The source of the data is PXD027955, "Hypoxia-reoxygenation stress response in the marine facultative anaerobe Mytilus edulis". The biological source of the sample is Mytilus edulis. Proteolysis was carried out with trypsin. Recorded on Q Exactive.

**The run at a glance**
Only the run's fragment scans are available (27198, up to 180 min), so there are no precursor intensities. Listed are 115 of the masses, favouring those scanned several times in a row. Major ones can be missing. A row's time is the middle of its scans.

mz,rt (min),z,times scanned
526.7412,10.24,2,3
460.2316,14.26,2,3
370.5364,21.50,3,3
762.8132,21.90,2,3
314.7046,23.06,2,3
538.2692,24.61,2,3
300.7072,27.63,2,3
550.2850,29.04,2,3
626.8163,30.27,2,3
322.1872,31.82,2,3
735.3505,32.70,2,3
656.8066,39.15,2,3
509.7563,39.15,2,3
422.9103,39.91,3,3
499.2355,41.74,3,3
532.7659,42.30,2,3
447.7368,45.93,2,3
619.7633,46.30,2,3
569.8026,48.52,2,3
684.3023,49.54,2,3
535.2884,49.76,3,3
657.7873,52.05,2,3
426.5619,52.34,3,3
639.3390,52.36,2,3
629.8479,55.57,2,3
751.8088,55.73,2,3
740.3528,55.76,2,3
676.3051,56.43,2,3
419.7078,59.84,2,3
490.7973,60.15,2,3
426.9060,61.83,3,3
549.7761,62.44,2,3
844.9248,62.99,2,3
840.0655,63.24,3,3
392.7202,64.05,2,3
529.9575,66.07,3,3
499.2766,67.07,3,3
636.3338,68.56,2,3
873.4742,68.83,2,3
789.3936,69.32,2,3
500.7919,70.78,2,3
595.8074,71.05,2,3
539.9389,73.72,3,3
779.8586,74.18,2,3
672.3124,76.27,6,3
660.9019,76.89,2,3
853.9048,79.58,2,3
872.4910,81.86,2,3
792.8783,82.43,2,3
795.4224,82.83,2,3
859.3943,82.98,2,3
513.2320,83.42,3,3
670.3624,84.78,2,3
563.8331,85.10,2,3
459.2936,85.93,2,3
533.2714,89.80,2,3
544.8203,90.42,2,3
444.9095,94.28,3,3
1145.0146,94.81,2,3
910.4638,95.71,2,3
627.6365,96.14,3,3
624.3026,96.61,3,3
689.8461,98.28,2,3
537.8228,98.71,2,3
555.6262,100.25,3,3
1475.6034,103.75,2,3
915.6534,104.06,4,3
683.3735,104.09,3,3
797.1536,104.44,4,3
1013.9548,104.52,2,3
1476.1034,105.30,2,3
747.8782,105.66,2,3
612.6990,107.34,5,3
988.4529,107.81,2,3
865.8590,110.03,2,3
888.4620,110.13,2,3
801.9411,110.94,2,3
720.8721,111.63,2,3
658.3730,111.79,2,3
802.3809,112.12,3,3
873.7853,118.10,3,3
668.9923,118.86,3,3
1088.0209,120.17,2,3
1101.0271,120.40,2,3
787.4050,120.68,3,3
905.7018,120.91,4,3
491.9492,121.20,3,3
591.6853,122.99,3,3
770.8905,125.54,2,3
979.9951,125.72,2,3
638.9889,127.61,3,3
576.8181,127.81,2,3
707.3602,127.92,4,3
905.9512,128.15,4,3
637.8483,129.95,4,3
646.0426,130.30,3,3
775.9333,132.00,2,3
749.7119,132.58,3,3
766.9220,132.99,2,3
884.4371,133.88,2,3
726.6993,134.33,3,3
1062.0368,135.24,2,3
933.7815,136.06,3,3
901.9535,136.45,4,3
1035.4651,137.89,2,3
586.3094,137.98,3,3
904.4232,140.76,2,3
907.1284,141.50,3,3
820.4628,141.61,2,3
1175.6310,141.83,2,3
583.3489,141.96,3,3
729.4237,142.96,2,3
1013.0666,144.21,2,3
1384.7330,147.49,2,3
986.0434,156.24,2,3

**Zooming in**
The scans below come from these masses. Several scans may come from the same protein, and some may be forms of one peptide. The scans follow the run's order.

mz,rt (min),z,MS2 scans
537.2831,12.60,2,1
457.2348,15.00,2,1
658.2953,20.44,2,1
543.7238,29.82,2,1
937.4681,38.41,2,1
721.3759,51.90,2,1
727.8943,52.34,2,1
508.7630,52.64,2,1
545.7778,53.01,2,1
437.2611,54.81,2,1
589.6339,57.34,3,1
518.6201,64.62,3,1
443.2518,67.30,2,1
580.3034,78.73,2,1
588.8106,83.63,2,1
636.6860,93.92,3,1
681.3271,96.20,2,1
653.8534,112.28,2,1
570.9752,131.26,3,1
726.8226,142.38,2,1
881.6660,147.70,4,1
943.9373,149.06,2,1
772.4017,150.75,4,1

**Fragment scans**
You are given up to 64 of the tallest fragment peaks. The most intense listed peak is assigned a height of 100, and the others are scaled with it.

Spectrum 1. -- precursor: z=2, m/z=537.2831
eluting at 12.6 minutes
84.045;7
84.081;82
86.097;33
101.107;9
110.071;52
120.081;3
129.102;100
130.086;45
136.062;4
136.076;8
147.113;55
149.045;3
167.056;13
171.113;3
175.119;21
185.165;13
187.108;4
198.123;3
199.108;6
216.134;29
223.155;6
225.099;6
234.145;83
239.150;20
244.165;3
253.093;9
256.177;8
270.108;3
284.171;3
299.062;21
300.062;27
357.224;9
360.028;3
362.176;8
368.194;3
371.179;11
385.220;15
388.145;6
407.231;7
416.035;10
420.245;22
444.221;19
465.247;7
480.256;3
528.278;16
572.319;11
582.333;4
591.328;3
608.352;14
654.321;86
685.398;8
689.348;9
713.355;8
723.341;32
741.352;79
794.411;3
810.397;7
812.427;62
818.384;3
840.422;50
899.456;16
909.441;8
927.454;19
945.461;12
Ion assignments:
147.113,y1 +K
234.145,y2 +S
420.245,y4 +SV
689.348,y7 +PGD
818.384,y8 +E
256.177,b2 +VR
385.220,b3 +E
654.321,b6 +PGD
741.352,b7 +S
371.179,b7²⁺
840.422,b8 +V
927.454,b9 +S
129.102,y1-H2O
130.086,y1-NH3
216.134,y2-H2O
239.150,b2-NH3
368.194,b3-NH3
465.247,b4-NH3
723.341,b7-H2O
362.176,b7-H2O²⁺
909.441,b9-H2O
357.224,a3
713.355,a7
812.427,a8
899.456,a9
528.278,p-H2O²⁺
187.108,internal SV
270.108,internal PGD
84.045,Imm-E-H2O
84.081,Imm-K-NH3
101.107,Imm-K
Proposed sequence: VREPGDSVSK (prob. 99%)
From: Coatomer subunit gamma (MEDL_9905, A0A8S3QIL6)

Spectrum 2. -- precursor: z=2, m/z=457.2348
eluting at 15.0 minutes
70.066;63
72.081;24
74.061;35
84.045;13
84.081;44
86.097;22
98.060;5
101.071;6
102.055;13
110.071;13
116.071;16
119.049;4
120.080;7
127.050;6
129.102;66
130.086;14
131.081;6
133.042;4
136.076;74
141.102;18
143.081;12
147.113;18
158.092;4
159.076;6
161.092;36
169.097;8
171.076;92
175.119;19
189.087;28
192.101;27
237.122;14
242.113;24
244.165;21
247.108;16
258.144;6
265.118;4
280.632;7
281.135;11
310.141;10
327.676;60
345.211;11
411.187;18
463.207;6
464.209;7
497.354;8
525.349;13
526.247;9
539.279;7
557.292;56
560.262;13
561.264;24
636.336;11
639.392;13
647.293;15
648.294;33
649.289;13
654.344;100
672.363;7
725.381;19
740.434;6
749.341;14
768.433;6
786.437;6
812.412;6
Ion assignments:
147.113,y1 +K
244.165,y2 +P
345.211,y3 +T
557.292,y5 +PD
654.344,y6 +P
327.676,y6²⁺
725.381,y7 +A
812.412,y8 +S
189.087,b2 +TS
129.102,y1-H2O
130.086,y1-NH3
539.279,y5-H2O
636.336,y6-H2O
171.076,b2-H2O
242.113,b3-H2O
749.341,b8-H2O
74.061,a1
161.092,a2
131.081,internal SA-CO
141.102,internal AP-CO
159.076,internal SA
169.097,internal AP
310.141,internal PPD
411.187,internal PPDT
70.066,Imm-P
84.081,Imm-K-NH3
Proposed sequence: TSAPPDTPK (prob. 99%)
From: Guanylate cyclase (MEDL_48996, A0A8S3TZ56)

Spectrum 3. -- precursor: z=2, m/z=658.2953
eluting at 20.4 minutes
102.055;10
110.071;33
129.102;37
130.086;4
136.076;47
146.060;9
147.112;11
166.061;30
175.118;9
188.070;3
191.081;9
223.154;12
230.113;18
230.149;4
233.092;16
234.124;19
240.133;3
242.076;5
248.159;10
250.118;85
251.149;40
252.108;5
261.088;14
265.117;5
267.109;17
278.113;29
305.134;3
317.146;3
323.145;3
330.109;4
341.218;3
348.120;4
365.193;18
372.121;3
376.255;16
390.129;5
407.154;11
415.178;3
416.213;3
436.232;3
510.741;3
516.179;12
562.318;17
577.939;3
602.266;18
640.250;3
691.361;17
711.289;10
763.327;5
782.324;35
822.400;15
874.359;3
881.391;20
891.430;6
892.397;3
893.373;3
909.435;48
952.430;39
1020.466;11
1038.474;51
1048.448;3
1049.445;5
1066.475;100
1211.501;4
Ion assignments:
147.112,y1 +K
248.159,y2 +T
376.255,y3 +K
562.318,y5 +GE
691.361,y6 +E
822.400,y7 +M
909.435,y8 +S
1038.474,y9 +E
278.113,b2 +NY
407.154,b3 +E
129.102,y1-H2O
130.086,y1-NH3
230.149,y2-H2O
892.397,y8-NH3
1020.466,y9-H2O
261.088,b2-NH3
390.129,b3-NH3
250.118,a2
330.109,internal ESM-H2O
348.120,internal ESM
416.213,internal GEKT
102.055,Imm-E
136.076,Imm-Y
Proposed sequence: NYESMEGEKTK (prob. 99%)
From: ERLIN (MEDL_40611, A0A8S3T2U0)
Probable second peptide in the scan: IHNAVAAC[+57.0215]SSMR [z=2] - y1 175.118, b2 251.149, b3 365.193, b4 436.232, y5 640.250, y6 711.289, y7 782.324, y8 881.391, y9 952.430, y10 1066.475

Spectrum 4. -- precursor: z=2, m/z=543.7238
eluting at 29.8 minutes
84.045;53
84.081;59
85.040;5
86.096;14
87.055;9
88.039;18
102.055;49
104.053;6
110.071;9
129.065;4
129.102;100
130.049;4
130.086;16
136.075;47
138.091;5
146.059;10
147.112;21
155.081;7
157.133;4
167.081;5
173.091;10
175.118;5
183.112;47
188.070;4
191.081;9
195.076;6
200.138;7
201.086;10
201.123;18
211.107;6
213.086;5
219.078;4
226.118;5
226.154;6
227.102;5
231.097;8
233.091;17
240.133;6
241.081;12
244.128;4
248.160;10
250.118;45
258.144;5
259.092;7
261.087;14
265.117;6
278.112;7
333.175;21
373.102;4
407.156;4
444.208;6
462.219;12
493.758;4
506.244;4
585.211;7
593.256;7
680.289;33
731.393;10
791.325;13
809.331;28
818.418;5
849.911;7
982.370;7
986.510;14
Relative to scan 3, the neutral mass is about 229.14 Da lighter. Recurring here: that scan's b2, b3 and y1. Moved by the same mass: scan 3's y5 to 333.175 (y3 here), y6 to 462.219 (y4 here), y7 to 593.256 (y5 here), y8 to 680.289 (y6 here), y9 to 809.331 (y7 here).
Ion assignments:
147.112,y1 +K
333.175,y3 +GE
462.219,y4 +E
593.256,y5 +M
680.289,y6 +S
809.331,y7 +E
278.112,b2 +NY
407.156,b3 +E
129.102,y1-H2O
130.086,y1-NH3
258.144,y2-H2O
444.208,y4-H2O
791.325,y7-H2O
261.087,b2-NH3
87.055,a1
250.118,a2
84.045,Imm-E-H2O
84.081,Imm-K-NH3
102.055,Imm-E
104.053,Imm-M
136.075,Imm-Y
Proposed sequence: NYESMEGEK (prob. 99%)
From: ERLIN (MEDL_40611, A0A8S3T2U0)

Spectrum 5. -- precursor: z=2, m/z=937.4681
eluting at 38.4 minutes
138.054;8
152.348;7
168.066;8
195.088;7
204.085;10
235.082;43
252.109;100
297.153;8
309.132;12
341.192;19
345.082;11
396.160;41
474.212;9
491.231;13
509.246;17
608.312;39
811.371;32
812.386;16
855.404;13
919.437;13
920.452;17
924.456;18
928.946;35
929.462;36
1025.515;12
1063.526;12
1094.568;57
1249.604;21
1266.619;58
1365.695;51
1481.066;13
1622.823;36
Ion assignments:
341.192,y3 +HGK
811.371,y7
924.456,y8 +I
1094.568,y10 +GI
1266.619,y12 +GD
1365.695,y13 +V
1622.823,y16 +GSL
252.109,b2 +NH
309.132,b3 +G
396.160,b4 +S
509.246,b5 +L
608.312,b6 +V
1249.604,y12-NH3
235.082,b2-NH3
491.231,b5-H2O
855.404,b17-H2O²⁺
928.946,p-NH3²⁺
195.088,internal HG
Proposed sequence: NHGSLVGDGIINNNQHGK (prob. 99%)
From: C1q domain-containing protein (MEDL_60701, A0A8S3UY25)

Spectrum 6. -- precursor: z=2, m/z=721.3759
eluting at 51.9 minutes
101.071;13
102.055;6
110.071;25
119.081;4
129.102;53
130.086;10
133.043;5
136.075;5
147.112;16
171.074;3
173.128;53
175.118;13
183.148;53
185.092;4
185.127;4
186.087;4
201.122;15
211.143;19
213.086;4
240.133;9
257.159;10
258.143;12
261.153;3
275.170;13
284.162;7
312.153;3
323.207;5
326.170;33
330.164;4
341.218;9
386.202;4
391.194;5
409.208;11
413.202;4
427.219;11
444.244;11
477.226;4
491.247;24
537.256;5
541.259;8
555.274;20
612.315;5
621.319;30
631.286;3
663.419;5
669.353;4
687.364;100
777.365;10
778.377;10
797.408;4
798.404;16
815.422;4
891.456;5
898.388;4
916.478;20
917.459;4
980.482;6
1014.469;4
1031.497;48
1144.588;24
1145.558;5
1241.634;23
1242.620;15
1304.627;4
Ion assignments:
147.112,y1 +K
275.170,y2 +Q
491.247,y4 +SE
687.364,y6 +PV
815.422,y7 +Q
916.478,y8 +T
1031.497,y9 +D
1144.588,y10 +L
1241.634,y11 +P
621.319,y11²⁺
201.122,b2 +TV
129.102,y1-H2O
130.086,y1-NH3
257.159,y2-H2O
258.143,y2-NH3
386.202,y3-H2O
669.353,y6-H2O
797.408,y7-H2O
798.404,y7-NH3
1014.469,y9-NH3
612.315,y11-H2O²⁺
173.128,a2
183.148,internal PL-CO
211.143,internal PL
284.162,internal PVS
312.153,internal LDT-H2O
326.170,internal PLD
330.164,internal LDT
413.202,internal PVSE
427.219,internal PLDT
541.259,internal PVSEQ
555.274,internal PLDTQ
101.071,Imm-Q
102.055,Imm-E
Proposed sequence: TVPLDTQPVSEQK (prob. 99%)
From: Coatomer subunit gamma (MEDL_9905, A0A8S3QIL6)

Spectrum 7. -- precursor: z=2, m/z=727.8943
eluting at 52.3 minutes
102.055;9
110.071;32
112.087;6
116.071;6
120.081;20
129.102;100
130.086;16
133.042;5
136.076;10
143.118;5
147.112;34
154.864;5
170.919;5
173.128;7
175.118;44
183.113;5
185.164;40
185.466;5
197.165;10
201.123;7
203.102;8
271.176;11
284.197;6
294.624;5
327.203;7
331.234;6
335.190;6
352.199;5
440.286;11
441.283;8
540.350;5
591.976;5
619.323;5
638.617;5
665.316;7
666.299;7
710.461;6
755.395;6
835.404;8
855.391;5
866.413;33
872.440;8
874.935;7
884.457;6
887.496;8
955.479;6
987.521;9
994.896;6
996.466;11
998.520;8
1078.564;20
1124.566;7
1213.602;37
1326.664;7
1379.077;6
Ion assignments:
147.112,y1 +K
331.234,y3 +LA
755.395,y7
884.457,y8 +E
1213.602,y11 +SEI
1326.664,y12 +I
1124.566,b10
619.323,b11²⁺ +L
129.102,y1-H2O
130.086,y1-NH3
201.123,y2-NH3
352.199,internal THL
102.055,Imm-E
110.071,Imm-H
Proposed sequence: KISEIEDATHLAK (prob. 99%)
From: ERLIN (MEDL_40611, A0A8S3T2U0)

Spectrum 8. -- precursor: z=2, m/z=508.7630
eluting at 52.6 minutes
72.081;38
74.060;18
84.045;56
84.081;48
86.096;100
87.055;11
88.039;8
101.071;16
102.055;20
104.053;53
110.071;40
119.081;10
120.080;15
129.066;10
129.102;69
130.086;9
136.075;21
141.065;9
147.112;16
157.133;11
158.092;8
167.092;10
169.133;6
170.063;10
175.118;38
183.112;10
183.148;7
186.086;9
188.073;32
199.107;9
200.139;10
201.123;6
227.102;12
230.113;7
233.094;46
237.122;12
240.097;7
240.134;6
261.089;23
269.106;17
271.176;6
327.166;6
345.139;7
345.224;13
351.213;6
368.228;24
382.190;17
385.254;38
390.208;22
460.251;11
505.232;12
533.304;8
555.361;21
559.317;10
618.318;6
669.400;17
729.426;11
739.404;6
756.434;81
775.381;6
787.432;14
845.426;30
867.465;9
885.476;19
Ion assignments:
175.118,y1 +R
385.254,y3 +PL
555.361,y5 +GL
669.400,y6 +N
756.434,y7 +S
885.476,y8 +E
261.089,b2 +ME
158.092,y1-NH3
271.176,y2-NH3
368.228,y3-NH3
739.404,y7-NH3
867.465,y8-H2O
233.094,a2
84.045,Imm-E-H2O
86.096,Imm-L/I
87.055,Imm-N
102.055,Imm-E
104.053,Imm-M
Proposed sequence: MESNGLPLR (prob. 99%)
From: Guanylate cyclase (MEDL_48996, A0A8S3TZ56)

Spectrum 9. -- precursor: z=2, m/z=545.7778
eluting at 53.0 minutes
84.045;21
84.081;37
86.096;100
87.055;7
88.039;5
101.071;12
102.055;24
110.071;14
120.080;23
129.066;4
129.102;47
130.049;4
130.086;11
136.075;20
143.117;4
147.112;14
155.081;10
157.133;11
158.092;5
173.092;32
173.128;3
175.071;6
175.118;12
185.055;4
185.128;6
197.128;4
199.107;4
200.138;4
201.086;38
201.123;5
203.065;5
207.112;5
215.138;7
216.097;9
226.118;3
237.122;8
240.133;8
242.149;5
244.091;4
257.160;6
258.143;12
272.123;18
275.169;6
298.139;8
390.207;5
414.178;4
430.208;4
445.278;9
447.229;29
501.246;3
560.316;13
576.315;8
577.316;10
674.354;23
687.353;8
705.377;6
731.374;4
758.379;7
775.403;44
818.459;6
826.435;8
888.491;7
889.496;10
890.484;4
Ion assignments:
175.118,y1 +R
390.207,y4 +SGA
447.229,y5 +G
560.316,y6 +L
674.354,y7 +N
775.403,y8 +T
888.491,y9 +I
203.065,b2 +DS
158.092,y1-NH3
430.208,y5-NH3
758.379,y8-NH3
185.055,b2-H2O
298.139,b3-H2O
88.039,a1
175.071,a2
216.097,internal SGA
240.133,internal LGS-H2O
258.143,internal LGS
86.096,Imm-L/I
87.055,Imm-N
Proposed sequence: DSITNLGSGAR (prob. 99%)
From: Aminopeptidase (MEDL_44751, A0A8S3TTA0)

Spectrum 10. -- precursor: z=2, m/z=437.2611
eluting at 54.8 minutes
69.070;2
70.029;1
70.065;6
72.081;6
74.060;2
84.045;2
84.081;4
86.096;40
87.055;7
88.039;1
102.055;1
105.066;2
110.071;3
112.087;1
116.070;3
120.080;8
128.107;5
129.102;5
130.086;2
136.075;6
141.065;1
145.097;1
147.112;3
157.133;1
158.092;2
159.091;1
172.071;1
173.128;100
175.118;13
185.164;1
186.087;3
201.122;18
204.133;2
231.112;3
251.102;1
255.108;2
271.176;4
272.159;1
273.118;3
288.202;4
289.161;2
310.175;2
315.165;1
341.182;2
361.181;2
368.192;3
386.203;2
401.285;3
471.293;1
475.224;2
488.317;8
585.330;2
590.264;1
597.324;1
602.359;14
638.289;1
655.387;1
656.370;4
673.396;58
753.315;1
Ion assignments:
175.118,y1 +R
288.202,y2 +I
401.285,y3 +L
488.317,y4 +S
602.359,y5 +N
673.396,y6 +A
201.122,b2 +SI
272.159,b3 +A
386.203,b4 +N
158.092,y1-NH3
271.176,y2-NH3
471.293,y4-NH3
585.330,y5-NH3
655.387,y6-H2O
656.370,y6-NH3
368.192,b4-H2O
173.128,a2
186.087,internal AN
255.108,internal ANS-H2O
273.118,internal ANS
315.165,internal NSL
86.096,Imm-L/I
87.055,Imm-N
112.087,Imm-R-NH3
Proposed sequence: SIANSLIR (prob. 99%)
From: Guanylate cyclase (MEDL_48996, A0A8S3TZ56)
Probable second peptide in the scan: GSSDVIDYNGER [z=3] - y3 361.181, y4 475.224, y5 638.289, y6 753.315

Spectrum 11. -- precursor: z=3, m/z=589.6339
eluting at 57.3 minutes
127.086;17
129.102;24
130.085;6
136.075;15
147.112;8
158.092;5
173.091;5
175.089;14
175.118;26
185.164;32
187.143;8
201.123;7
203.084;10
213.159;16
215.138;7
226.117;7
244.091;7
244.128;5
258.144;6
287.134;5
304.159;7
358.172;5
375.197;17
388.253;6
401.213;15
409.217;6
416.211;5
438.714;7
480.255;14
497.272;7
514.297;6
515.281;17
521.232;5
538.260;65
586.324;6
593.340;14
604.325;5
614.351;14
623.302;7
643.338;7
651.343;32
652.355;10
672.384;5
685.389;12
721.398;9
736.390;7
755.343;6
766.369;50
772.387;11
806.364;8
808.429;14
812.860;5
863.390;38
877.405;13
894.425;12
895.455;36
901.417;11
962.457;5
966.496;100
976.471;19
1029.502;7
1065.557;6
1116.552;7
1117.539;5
Ion assignments:
175.118,y1 +R
304.159,y2 +E
375.197,y3 +A
538.260,y4 +Y
651.343,y5 +I
766.369,y6 +D
894.425,y7 +Q
173.091,b2 +AT
416.211,b4 +DK
515.281,b5 +V
258.144,b5²⁺
614.351,b6 +V
685.389,b7 +A
1116.552,b11
158.092,y1-NH3
287.134,y2-NH3
358.172,y3-NH3
521.232,y4-NH3
877.405,y7-NH3
438.714,y7-H2O²⁺
497.272,b5-H2O
136.075,Imm-Y
Proposed sequence: ATDKVVASTQDIYAER (prob. 99%)
From: Coatomer subunit gamma (MEDL_9905, A0A8S3QIL6)

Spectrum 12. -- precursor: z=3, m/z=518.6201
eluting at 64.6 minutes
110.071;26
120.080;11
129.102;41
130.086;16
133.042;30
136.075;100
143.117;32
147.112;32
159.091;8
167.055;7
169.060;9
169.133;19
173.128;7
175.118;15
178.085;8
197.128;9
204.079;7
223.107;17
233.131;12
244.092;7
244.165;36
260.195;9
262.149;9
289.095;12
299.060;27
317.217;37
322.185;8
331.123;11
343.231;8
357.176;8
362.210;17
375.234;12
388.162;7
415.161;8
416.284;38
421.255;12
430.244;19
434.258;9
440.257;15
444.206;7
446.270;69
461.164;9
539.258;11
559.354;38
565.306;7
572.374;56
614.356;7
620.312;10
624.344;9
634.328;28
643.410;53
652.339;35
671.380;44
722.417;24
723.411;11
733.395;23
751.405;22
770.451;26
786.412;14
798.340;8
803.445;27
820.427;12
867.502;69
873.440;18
Ion assignments:
147.112,y1 +K
260.195,y2 +L
317.217,y3 +G
416.284,y4 +V
572.374,y6 +GV
643.410,y7 +A
803.445,y8 +C[+57.0215]
421.255,b4
565.306,b6 +SG
652.339,b7 +S
751.405,b8 +V
129.102,y1-H2O
130.086,y1-NH3
786.412,y8-NH3
634.328,b7-H2O
733.395,b8-H2O
143.117,a2
624.344,a7
723.411,a8
289.095,internal C[+57.0215]AG
388.162,internal VC[+57.0215]AG
110.071,Imm-H
133.042,Imm-C(cam)
Proposed sequence: IGIHSGSVC[+57.0215]AGVVGLK (prob. 99%)
From: Guanylate cyclase (MEDL_48996, A0A8S3TZ56)

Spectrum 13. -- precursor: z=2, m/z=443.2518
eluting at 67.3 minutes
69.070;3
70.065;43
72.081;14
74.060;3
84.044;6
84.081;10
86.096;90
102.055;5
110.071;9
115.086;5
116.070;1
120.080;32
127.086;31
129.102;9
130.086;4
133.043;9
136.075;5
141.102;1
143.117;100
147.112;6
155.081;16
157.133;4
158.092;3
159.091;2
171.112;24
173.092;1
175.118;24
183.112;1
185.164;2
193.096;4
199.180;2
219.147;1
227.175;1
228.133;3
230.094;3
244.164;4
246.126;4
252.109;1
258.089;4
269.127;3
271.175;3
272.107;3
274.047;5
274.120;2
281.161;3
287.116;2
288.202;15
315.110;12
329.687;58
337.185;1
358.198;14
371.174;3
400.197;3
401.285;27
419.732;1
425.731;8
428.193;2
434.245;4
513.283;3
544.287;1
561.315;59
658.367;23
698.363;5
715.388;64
Ion assignments:
175.118,y1 +R
288.202,y2 +L
401.285,y3 +L
561.315,y4 +C[+57.0215]
281.161,y4²⁺
658.367,y5 +P
329.687,y5²⁺
715.388,y6 +G
358.198,y6²⁺
171.112,b2 +GL
228.133,b3 +G
158.092,y1-NH3
271.175,y2-NH3
544.287,y4-NH3
698.363,y6-NH3
143.117,a2
434.245,p-H2O²⁺
127.086,internal GP-CO
155.081,internal GP
199.180,internal LL-CO
227.175,internal LL
230.094,internal PC[+57.0215]-CO
246.126,internal C[+57.0215]L-CO
258.089,internal PC[+57.0215]
274.120,internal C[+57.0215]L
315.110,internal GPC[+57.0215]
371.174,internal PC[+57.0215]L
428.193,internal LGPC[+57.0215]
70.065,Imm-P
86.096,Imm-L/I
133.043,Imm-C(cam)
Proposed sequence: GLGPC[+57.0215]LLR (prob. 99%)
From: SLC25A2_15 (MEDL_43792, A0A8S3TBP2)

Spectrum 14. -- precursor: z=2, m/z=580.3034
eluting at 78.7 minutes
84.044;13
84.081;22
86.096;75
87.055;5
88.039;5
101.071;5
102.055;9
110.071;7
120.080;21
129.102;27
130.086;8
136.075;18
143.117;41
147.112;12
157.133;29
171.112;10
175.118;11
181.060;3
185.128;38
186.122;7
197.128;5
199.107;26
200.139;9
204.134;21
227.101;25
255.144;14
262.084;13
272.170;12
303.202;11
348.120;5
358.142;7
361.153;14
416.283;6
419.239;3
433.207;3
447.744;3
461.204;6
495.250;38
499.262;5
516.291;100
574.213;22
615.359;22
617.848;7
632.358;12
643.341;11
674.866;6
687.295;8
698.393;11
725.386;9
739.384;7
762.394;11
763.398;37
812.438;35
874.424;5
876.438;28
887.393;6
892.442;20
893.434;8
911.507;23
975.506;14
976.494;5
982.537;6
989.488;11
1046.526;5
Ion assignments:
147.112,y1 +K
204.134,y2 +G
303.202,y3 +V
416.283,y4 +I
632.358,y6 +TD
763.398,y7 +M
892.442,y8 +E
989.488,y9 +P
495.250,y9²⁺
171.112,b2 +AV
129.102,y1-H2O
130.086,y1-NH3
186.122,y2-H2O
874.424,y8-H2O
143.117,a2
348.120,internal MTD
358.142,internal PEM
461.204,internal MTDI
574.213,internal PEMTD
687.295,internal PEMTDI
84.044,Imm-E-H2O
84.081,Imm-K-NH3
86.096,Imm-L/I
88.039,Imm-D
102.055,Imm-E
Proposed sequence: AVPEMTDIVGK (prob. 99%)
From: Electron transfer flavoprotein subunit alpha (MEDL_4567, A0A8S3Q4T4)

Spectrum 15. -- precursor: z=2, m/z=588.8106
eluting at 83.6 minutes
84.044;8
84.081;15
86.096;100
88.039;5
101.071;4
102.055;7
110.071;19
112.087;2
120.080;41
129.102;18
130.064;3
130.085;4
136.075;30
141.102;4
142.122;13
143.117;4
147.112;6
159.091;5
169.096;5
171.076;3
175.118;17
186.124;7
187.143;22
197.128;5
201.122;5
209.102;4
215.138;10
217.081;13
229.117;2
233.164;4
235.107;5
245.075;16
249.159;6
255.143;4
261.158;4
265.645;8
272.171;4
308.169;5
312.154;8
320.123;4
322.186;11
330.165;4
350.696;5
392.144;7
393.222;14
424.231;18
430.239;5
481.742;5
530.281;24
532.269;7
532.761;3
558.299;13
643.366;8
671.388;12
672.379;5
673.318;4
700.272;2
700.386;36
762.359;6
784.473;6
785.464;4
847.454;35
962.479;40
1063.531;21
Ion assignments:
175.118,y1 +R
322.186,y2 +F
393.222,y3 +A
530.281,y4 +H
643.366,y5 +L
700.386,y6 +G
350.696,y6²⁺
847.454,y7 +F
424.231,y7²⁺
962.479,y8 +D
481.742,y8²⁺
1063.531,y9 +T
532.269,y9²⁺
215.138,b2 +IT
330.165,b3 +D
197.128,b2-H2O
312.154,b3-H2O
187.143,a2
209.102,internal HA
217.081,internal TD
308.169,internal GLH
320.123,internal DFG
86.096,Imm-L/I
88.039,Imm-D
110.071,Imm-H
112.087,Imm-R-NH3
120.080,Imm-F
Proposed sequence: ITDFGLHAFR (prob. 99%)
From: Guanylate cyclase (MEDL_48996, A0A8S3TZ56)

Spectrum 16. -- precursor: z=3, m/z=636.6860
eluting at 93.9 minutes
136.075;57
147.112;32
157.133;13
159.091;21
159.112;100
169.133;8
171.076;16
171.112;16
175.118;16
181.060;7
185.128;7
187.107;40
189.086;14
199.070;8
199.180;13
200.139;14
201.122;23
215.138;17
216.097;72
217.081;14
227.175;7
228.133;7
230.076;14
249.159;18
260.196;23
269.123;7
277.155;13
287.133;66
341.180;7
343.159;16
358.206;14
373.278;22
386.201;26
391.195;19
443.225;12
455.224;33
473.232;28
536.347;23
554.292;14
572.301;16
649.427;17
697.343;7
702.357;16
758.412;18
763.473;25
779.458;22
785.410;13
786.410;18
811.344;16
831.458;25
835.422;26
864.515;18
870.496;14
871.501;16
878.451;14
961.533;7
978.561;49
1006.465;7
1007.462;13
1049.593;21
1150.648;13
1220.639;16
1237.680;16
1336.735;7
Ion assignments:
147.112,y1 +K
260.196,y2 +I
373.278,y3 +L
536.347,y4 +Y
649.427,y5 +L
763.473,y6 +N
864.515,y7 +T
978.561,y8 +N
1049.593,y9 +A
1150.648,y10 +T
1237.680,y11 +S
1336.735,y12 +V
187.107,b2 +SV
473.232,b5 +SQA
572.301,b6 +V
758.412,b8 +VS
961.533,y8-NH3
1220.639,y11-NH3
455.224,b5-H2O
554.292,b6-H2O
159.112,a2
171.076,internal ST-H2O
171.112,internal AV
189.086,internal ST
199.180,internal LI-CO
200.139,internal NL-CO
216.097,internal SQ
227.175,internal LI
228.133,internal NL
249.159,internal LY-CO
269.123,internal SQA-H2O
277.155,internal LY
287.133,internal SQA
386.201,internal VSQA
391.195,internal NLY
443.225,internal NTNL
136.075,Imm-Y
Proposed sequence: SVSQAVVSTANTNLYLIK (prob. 99%)
From: Uncharacterized protein (MEDL_39080, A0A8S3SXZ0)

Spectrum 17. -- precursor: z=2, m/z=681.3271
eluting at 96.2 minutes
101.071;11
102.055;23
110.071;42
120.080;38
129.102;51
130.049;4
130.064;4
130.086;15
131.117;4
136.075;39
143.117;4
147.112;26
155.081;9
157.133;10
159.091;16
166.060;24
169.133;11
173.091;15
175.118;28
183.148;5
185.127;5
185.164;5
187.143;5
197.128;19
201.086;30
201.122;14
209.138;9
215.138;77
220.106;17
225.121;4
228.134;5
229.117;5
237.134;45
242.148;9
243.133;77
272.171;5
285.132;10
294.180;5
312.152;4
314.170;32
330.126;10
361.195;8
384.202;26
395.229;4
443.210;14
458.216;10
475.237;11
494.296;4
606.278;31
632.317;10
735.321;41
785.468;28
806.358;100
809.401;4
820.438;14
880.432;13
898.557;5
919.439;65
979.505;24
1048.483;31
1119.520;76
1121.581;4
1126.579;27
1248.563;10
Ion assignments:
175.118,y1 +R
361.195,y2 +W
475.237,y3 +N
606.278,y4 +M
735.321,y5 +E
806.358,y6 +A
919.439,y7 +L
1048.483,y8 +E
1119.520,y9 +A
1248.563,y10 +E
243.133,b2 +LE
314.170,b3 +A
443.210,b4 +E
458.216,y3-NH3
225.121,b2-H2O
215.138,a2
157.133,internal LA-CO
173.091,internal EA-CO
185.127,internal LA
201.086,internal EA
330.126,internal EAE
102.055,Imm-E
159.091,Imm-W
Proposed sequence: LEAELAEMNWR (prob. 99%)
From: Guanylate cyclase (MEDL_48996, A0A8S3TZ56)

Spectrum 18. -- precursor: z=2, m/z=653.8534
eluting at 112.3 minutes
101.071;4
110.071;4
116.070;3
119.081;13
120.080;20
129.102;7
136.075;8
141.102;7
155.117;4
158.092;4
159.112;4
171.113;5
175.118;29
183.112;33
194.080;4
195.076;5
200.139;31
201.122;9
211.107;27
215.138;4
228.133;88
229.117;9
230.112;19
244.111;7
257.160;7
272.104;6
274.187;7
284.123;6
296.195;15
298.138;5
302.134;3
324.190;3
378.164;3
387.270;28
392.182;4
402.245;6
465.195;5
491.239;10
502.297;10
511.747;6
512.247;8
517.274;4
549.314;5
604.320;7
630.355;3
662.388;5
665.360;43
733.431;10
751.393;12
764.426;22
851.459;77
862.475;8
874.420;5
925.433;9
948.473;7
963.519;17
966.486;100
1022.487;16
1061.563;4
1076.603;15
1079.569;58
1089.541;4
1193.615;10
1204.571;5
Ion assignments:
175.118,y1 +R
274.187,y2 +V
387.270,y3 +I
502.297,y4 +D
665.360,y5 +Y
764.426,y6 +V
851.459,y7 +S
966.486,y8 +D
1079.569,y9 +I
1193.615,y10 +N
228.133,b2 +LN
158.092,y1-NH3
257.160,y2-NH3
948.473,y8-H2O
1061.563,y9-H2O
211.107,b2-NH3
324.190,b3-NH3
200.139,a2
201.122,internal ID-CO
229.117,internal ID
284.123,internal DSV-H2O
302.134,internal DSV
378.164,internal VYD
392.182,internal YDI
465.195,internal DSVY
136.075,Imm-Y
Proposed sequence: LNIDSVYDIVR (prob. 99%)
From: ERLIN (MEDL_40611, A0A8S3T2U0)

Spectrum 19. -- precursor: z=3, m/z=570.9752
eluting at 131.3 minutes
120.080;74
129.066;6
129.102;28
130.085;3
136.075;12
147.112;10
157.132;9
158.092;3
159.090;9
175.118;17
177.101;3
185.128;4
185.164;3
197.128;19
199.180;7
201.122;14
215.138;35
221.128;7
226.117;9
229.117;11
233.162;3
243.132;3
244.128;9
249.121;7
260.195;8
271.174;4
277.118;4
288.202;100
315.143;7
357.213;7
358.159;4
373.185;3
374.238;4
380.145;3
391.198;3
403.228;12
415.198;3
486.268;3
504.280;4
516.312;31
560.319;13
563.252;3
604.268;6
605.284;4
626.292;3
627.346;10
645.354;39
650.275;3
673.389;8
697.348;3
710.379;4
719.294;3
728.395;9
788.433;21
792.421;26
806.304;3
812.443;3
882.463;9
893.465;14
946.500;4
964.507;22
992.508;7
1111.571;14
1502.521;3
Ion assignments:
175.118,y1 +R
288.202,y2 +L
403.228,y3 +D
516.312,y4 +L
645.354,y5 +E
792.421,y6 +F
893.465,y7 +T
964.507,y8 +A
1111.571,y9 +F
243.132,b2 +EI
158.092,y1-NH3
271.174,y2-NH3
627.346,y5-H2O
946.500,y8-H2O
728.395,b6-H2O
215.138,a2
201.122,internal LD-CO
221.128,internal TF-CO
229.117,internal LD
244.128,internal DK
249.121,internal TF
277.118,internal FE
357.213,internal LDK
358.159,internal ELD
391.198,internal DKF
504.280,internal LDKF
120.080,Imm-F
Proposed sequence: EILDKFATFELDLR selected as M+1 (prob. 99%)
From: Guanylate cyclase (MEDL_48996, A0A8S3TZ56)

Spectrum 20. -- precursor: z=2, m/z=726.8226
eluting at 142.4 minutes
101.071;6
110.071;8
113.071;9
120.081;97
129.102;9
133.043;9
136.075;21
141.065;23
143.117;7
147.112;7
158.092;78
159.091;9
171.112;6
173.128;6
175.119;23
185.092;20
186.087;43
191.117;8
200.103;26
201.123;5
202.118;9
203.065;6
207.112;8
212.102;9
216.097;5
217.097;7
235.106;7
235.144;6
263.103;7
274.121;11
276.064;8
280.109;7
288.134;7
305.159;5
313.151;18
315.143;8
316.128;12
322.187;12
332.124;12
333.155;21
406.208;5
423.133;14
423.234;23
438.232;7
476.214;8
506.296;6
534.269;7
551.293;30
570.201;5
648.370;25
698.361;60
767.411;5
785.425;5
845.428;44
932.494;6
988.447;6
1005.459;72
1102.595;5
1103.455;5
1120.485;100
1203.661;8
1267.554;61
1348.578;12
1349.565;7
Ion assignments:
175.119,y1 +R
322.187,y2 +F
423.234,y3 +T
551.293,y4 +Q
698.361,y5 +F
845.428,y6 +F
1005.459,y7 +C[+57.0215]
1120.485,y8 +D
1267.554,y9 +F
186.087,b2 +NA
333.155,b3 +F
406.208,y3-NH3
534.269,y4-NH3
1103.455,y8-NH3
315.143,b3-H2O
316.128,b3-NH3
158.092,a2
305.159,a3
235.106,internal FD-CO
263.103,internal FD
276.064,internal DC[+57.0215]
423.133,internal FDC[+57.0215]
570.201,internal FDC[+57.0215]F
101.071,Imm-Q
120.081,Imm-F
133.043,Imm-C(cam)
Proposed sequence: NAFDC[+57.0215]FFQTFR (prob. 99%)
From: SLC25A2_15 (MEDL_43792, A0A8S3TBP2)

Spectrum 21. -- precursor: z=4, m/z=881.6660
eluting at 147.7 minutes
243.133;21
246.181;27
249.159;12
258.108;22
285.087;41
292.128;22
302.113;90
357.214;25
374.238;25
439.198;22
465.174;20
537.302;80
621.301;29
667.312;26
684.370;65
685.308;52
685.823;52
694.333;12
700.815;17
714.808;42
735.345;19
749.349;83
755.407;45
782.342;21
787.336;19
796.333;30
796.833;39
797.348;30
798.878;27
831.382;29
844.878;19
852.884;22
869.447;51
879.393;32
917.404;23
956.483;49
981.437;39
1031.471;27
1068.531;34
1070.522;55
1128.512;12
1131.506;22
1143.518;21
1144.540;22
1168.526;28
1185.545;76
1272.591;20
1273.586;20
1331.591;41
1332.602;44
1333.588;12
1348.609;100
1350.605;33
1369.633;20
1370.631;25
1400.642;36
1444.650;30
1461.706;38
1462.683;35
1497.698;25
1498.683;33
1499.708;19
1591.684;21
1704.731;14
Ion assignments:
246.181,y2 +VK
374.238,y3 +Q
537.302,y4 +Y
684.370,y5 +F
755.407,y6 +A
869.447,y7 +N
956.483,y8 +S
1070.522,y9 +N
1185.545,y10 +D
1348.609,y11 +Y
1461.706,y12 +L
302.113,b2 +WD
465.174,b3 +Y
1591.684,b13
796.333,b13²⁺
852.884,b14²⁺ +L
917.404,b15²⁺ +E
1031.471,b17²⁺ +EV
357.214,y3-NH3
1168.526,y10-NH3
1331.591,y11-NH3
1444.650,y12-NH3
787.336,b13-H2O²⁺
243.133,internal LE
292.128,internal YQ
439.198,internal FYQ
667.312,internal PPSNRD
796.833,b13²⁺ isotope
1332.602,y11-NH3 isotope
Proposed sequence: WDYPPSNRDPDTFLEEVLYDNSNAFYQVK selected as M+1 (prob. 90%)
From: Uncharacterized protein (MEDL_39080, A0A8S3SXZ0)

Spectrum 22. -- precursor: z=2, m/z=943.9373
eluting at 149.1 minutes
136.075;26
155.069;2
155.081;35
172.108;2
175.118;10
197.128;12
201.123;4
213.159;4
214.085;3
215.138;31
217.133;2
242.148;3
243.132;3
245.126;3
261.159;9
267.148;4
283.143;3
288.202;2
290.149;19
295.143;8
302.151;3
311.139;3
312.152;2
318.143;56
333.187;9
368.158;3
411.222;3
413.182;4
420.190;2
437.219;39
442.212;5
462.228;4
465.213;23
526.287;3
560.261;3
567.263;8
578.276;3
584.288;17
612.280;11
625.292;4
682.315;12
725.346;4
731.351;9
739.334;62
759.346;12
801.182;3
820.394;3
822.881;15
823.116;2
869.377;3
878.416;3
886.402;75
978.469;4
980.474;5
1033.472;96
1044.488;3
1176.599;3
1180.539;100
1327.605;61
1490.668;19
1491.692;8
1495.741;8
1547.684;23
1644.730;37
Ion assignments:
175.118,y1 +R
333.187,y3 +AS
462.228,y4 +E
625.292,y5 +Y
682.315,y6 +G
739.334,y7 +G
886.402,y8 +F
1033.472,y9 +F
1180.539,y10 +F
1327.605,y11 +F
1490.668,y12 +Y
1547.684,y13 +G
1644.730,y14 +P
822.881,y14²⁺
243.132,b2 +EI
245.126,y2-NH3
869.377,y8-NH3
215.138,a2
155.081,internal PG
267.148,internal FF-CO
283.143,internal YF-CO
295.143,internal FF
311.139,internal YF
318.143,internal PGY
368.158,internal GYF
442.212,internal FFF
465.213,internal PGYF
612.280,internal PGYFF
759.346,internal PGYFFF
136.075,Imm-Y
Proposed sequence: EIPGYFFFFGGYEASR (prob. 98%)
From: SLC25A2_15 (MEDL_43792, A0A8S3TBP2)

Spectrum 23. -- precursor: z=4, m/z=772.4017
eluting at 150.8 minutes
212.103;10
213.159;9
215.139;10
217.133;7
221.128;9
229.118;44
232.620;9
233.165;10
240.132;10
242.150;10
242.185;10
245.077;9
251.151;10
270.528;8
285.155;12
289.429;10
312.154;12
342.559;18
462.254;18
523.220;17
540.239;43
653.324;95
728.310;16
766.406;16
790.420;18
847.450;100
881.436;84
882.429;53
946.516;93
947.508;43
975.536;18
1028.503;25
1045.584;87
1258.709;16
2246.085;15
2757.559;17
Ion assignments:
462.254,y4
790.420,y7 +QSL
847.450,y8 +G
946.516,y9 +V
1045.584,y10 +V
1258.709,y12 +NV
212.103,b2 +NP
540.239,b6
653.324,b7 +I
766.406,b8 +I
881.436,b9 +D
1028.503,b10 +F
229.118,internal ID
240.132,internal PAA
242.150,internal GIA
285.155,internal ANV
Proposed sequence: NPAADAIIDFVAGC[+57.0215]NGGIANVVVGQSLDTVK selected as M+1 (prob. 70%); NPAADAIIDFVAGC[+57.0215]N[+0.9840]GGIANVVVGQSLDTVK (prob. 15%)
From: SLC25A2_15 (MEDL_43792, A0A8S3TBP2)

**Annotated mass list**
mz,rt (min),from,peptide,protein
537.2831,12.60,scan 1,VREPGDSVSK,Coatomer subunit gamma (A0A8S3QIL6)
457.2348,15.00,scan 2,TSAPPDTPK,Guanylate cyclase (A0A8S3TZ56)
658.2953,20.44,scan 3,NYESMEGEKTK,ERLIN (A0A8S3T2U0)
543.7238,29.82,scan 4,NYESMEGEK,ERLIN (A0A8S3T2U0)
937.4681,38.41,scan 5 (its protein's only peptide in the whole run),NHGSLVGDGIINNNQHGK,C1q domain-containing protein (A0A8S3UY25) (rests on one peptide)
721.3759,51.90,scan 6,TVPLDTQPVSEQK,Coatomer subunit gamma (A0A8S3QIL6)
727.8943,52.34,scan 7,KISEIEDATHLAK,ERLIN (A0A8S3T2U0)
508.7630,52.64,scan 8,MESNGLPLR,Guanylate cyclase (A0A8S3TZ56)
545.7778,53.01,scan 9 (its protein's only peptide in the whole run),DSITNLGSGAR,Aminopeptidase (A0A8S3TTA0) (rests on one peptide)
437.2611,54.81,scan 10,SIANSLIR,Guanylate cyclase (A0A8S3TZ56)
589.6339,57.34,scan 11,ATDKVVASTQDIYAER,Coatomer subunit gamma (A0A8S3QIL6)
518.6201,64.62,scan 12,IGIHSGSVC[+57.0215]AGVVGLK,Guanylate cyclase (A0A8S3TZ56)
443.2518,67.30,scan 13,GLGPC[+57.0215]LLR,SLC25A2_15 (A0A8S3TBP2)
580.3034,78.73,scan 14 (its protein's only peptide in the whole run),AVPEMTDIVGK,Electron transfer flavoprotein subunit alpha (A0A8S3Q4T4) (rests on one peptide)
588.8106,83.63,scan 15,ITDFGLHAFR,Guanylate cyclase (A0A8S3TZ56)
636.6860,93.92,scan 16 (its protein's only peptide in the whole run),SVSQAVVSTANTNLYLIK,Uncharacterized protein (A0A8S3SXZ0) (rests on one peptide)
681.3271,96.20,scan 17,LEAELAEMNWR,Guanylate cyclase (A0A8S3TZ56)
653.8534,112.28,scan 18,LNIDSVYDIVR,ERLIN (A0A8S3T2U0)
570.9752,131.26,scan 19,EILDKFATFELDLR selected as M+1,Guanylate cyclase (A0A8S3TZ56)
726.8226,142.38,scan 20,NAFDC[+57.0215]FFQTFR,SLC25A2_15 (A0A8S3TBP2)
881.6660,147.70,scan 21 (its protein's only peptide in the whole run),WDYPPSNRDPDTFLEEVLYDNSNAFYQVK selected as M+1,Uncharacterized protein (A0A8S3SXZ0) (rests on one peptide)
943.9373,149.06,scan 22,EIPGYFFFFGGYEASR,SLC25A2_15 (A0A8S3TBP2)
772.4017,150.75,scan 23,NPAADAIIDFVAGC[+57.0215]NGGIANVVVGQSLDTVK selected as M+1 (uncertain),SLC25A2_15 (A0A8S3TBP2)

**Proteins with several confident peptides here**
- Scans 1, 6 and 11: 3 peptides of Coatomer subunit gamma (MEDL_9905, A0A8S3QIL6). These scans cover residues 578-616 of its 874 residues.
- Scans 2, 8, 10, 12, 15, 17 and 19: 7 peptides of Guanylate cyclase (MEDL_48996, A0A8S3TZ56). These scans cover residues 432-440, 484-494, 671-680, 856-863, 973-988, 1005-1013 and 1022-1035 of its 1066 residues.
- Scans 3, 4, 7 and 18: 4 peptides of ERLIN (MEDL_40611, A0A8S3T2U0). These scans cover residues 77-87, 164-174 and 223-235 of its 311 residues.
- Scans 13, 20, 22 and 23: 4 peptides of SLC25A2_15 (MEDL_43792, A0A8S3TBP2). These scans cover residues 33-63, 75-85, 213-228 and 303-310 of its 337 residues.
- Scans 16 and 21: 2 peptides of Uncharacterized protein (MEDL_39080, A0A8S3SXZ0). These scans cover residues 69-115 of its 167 residues.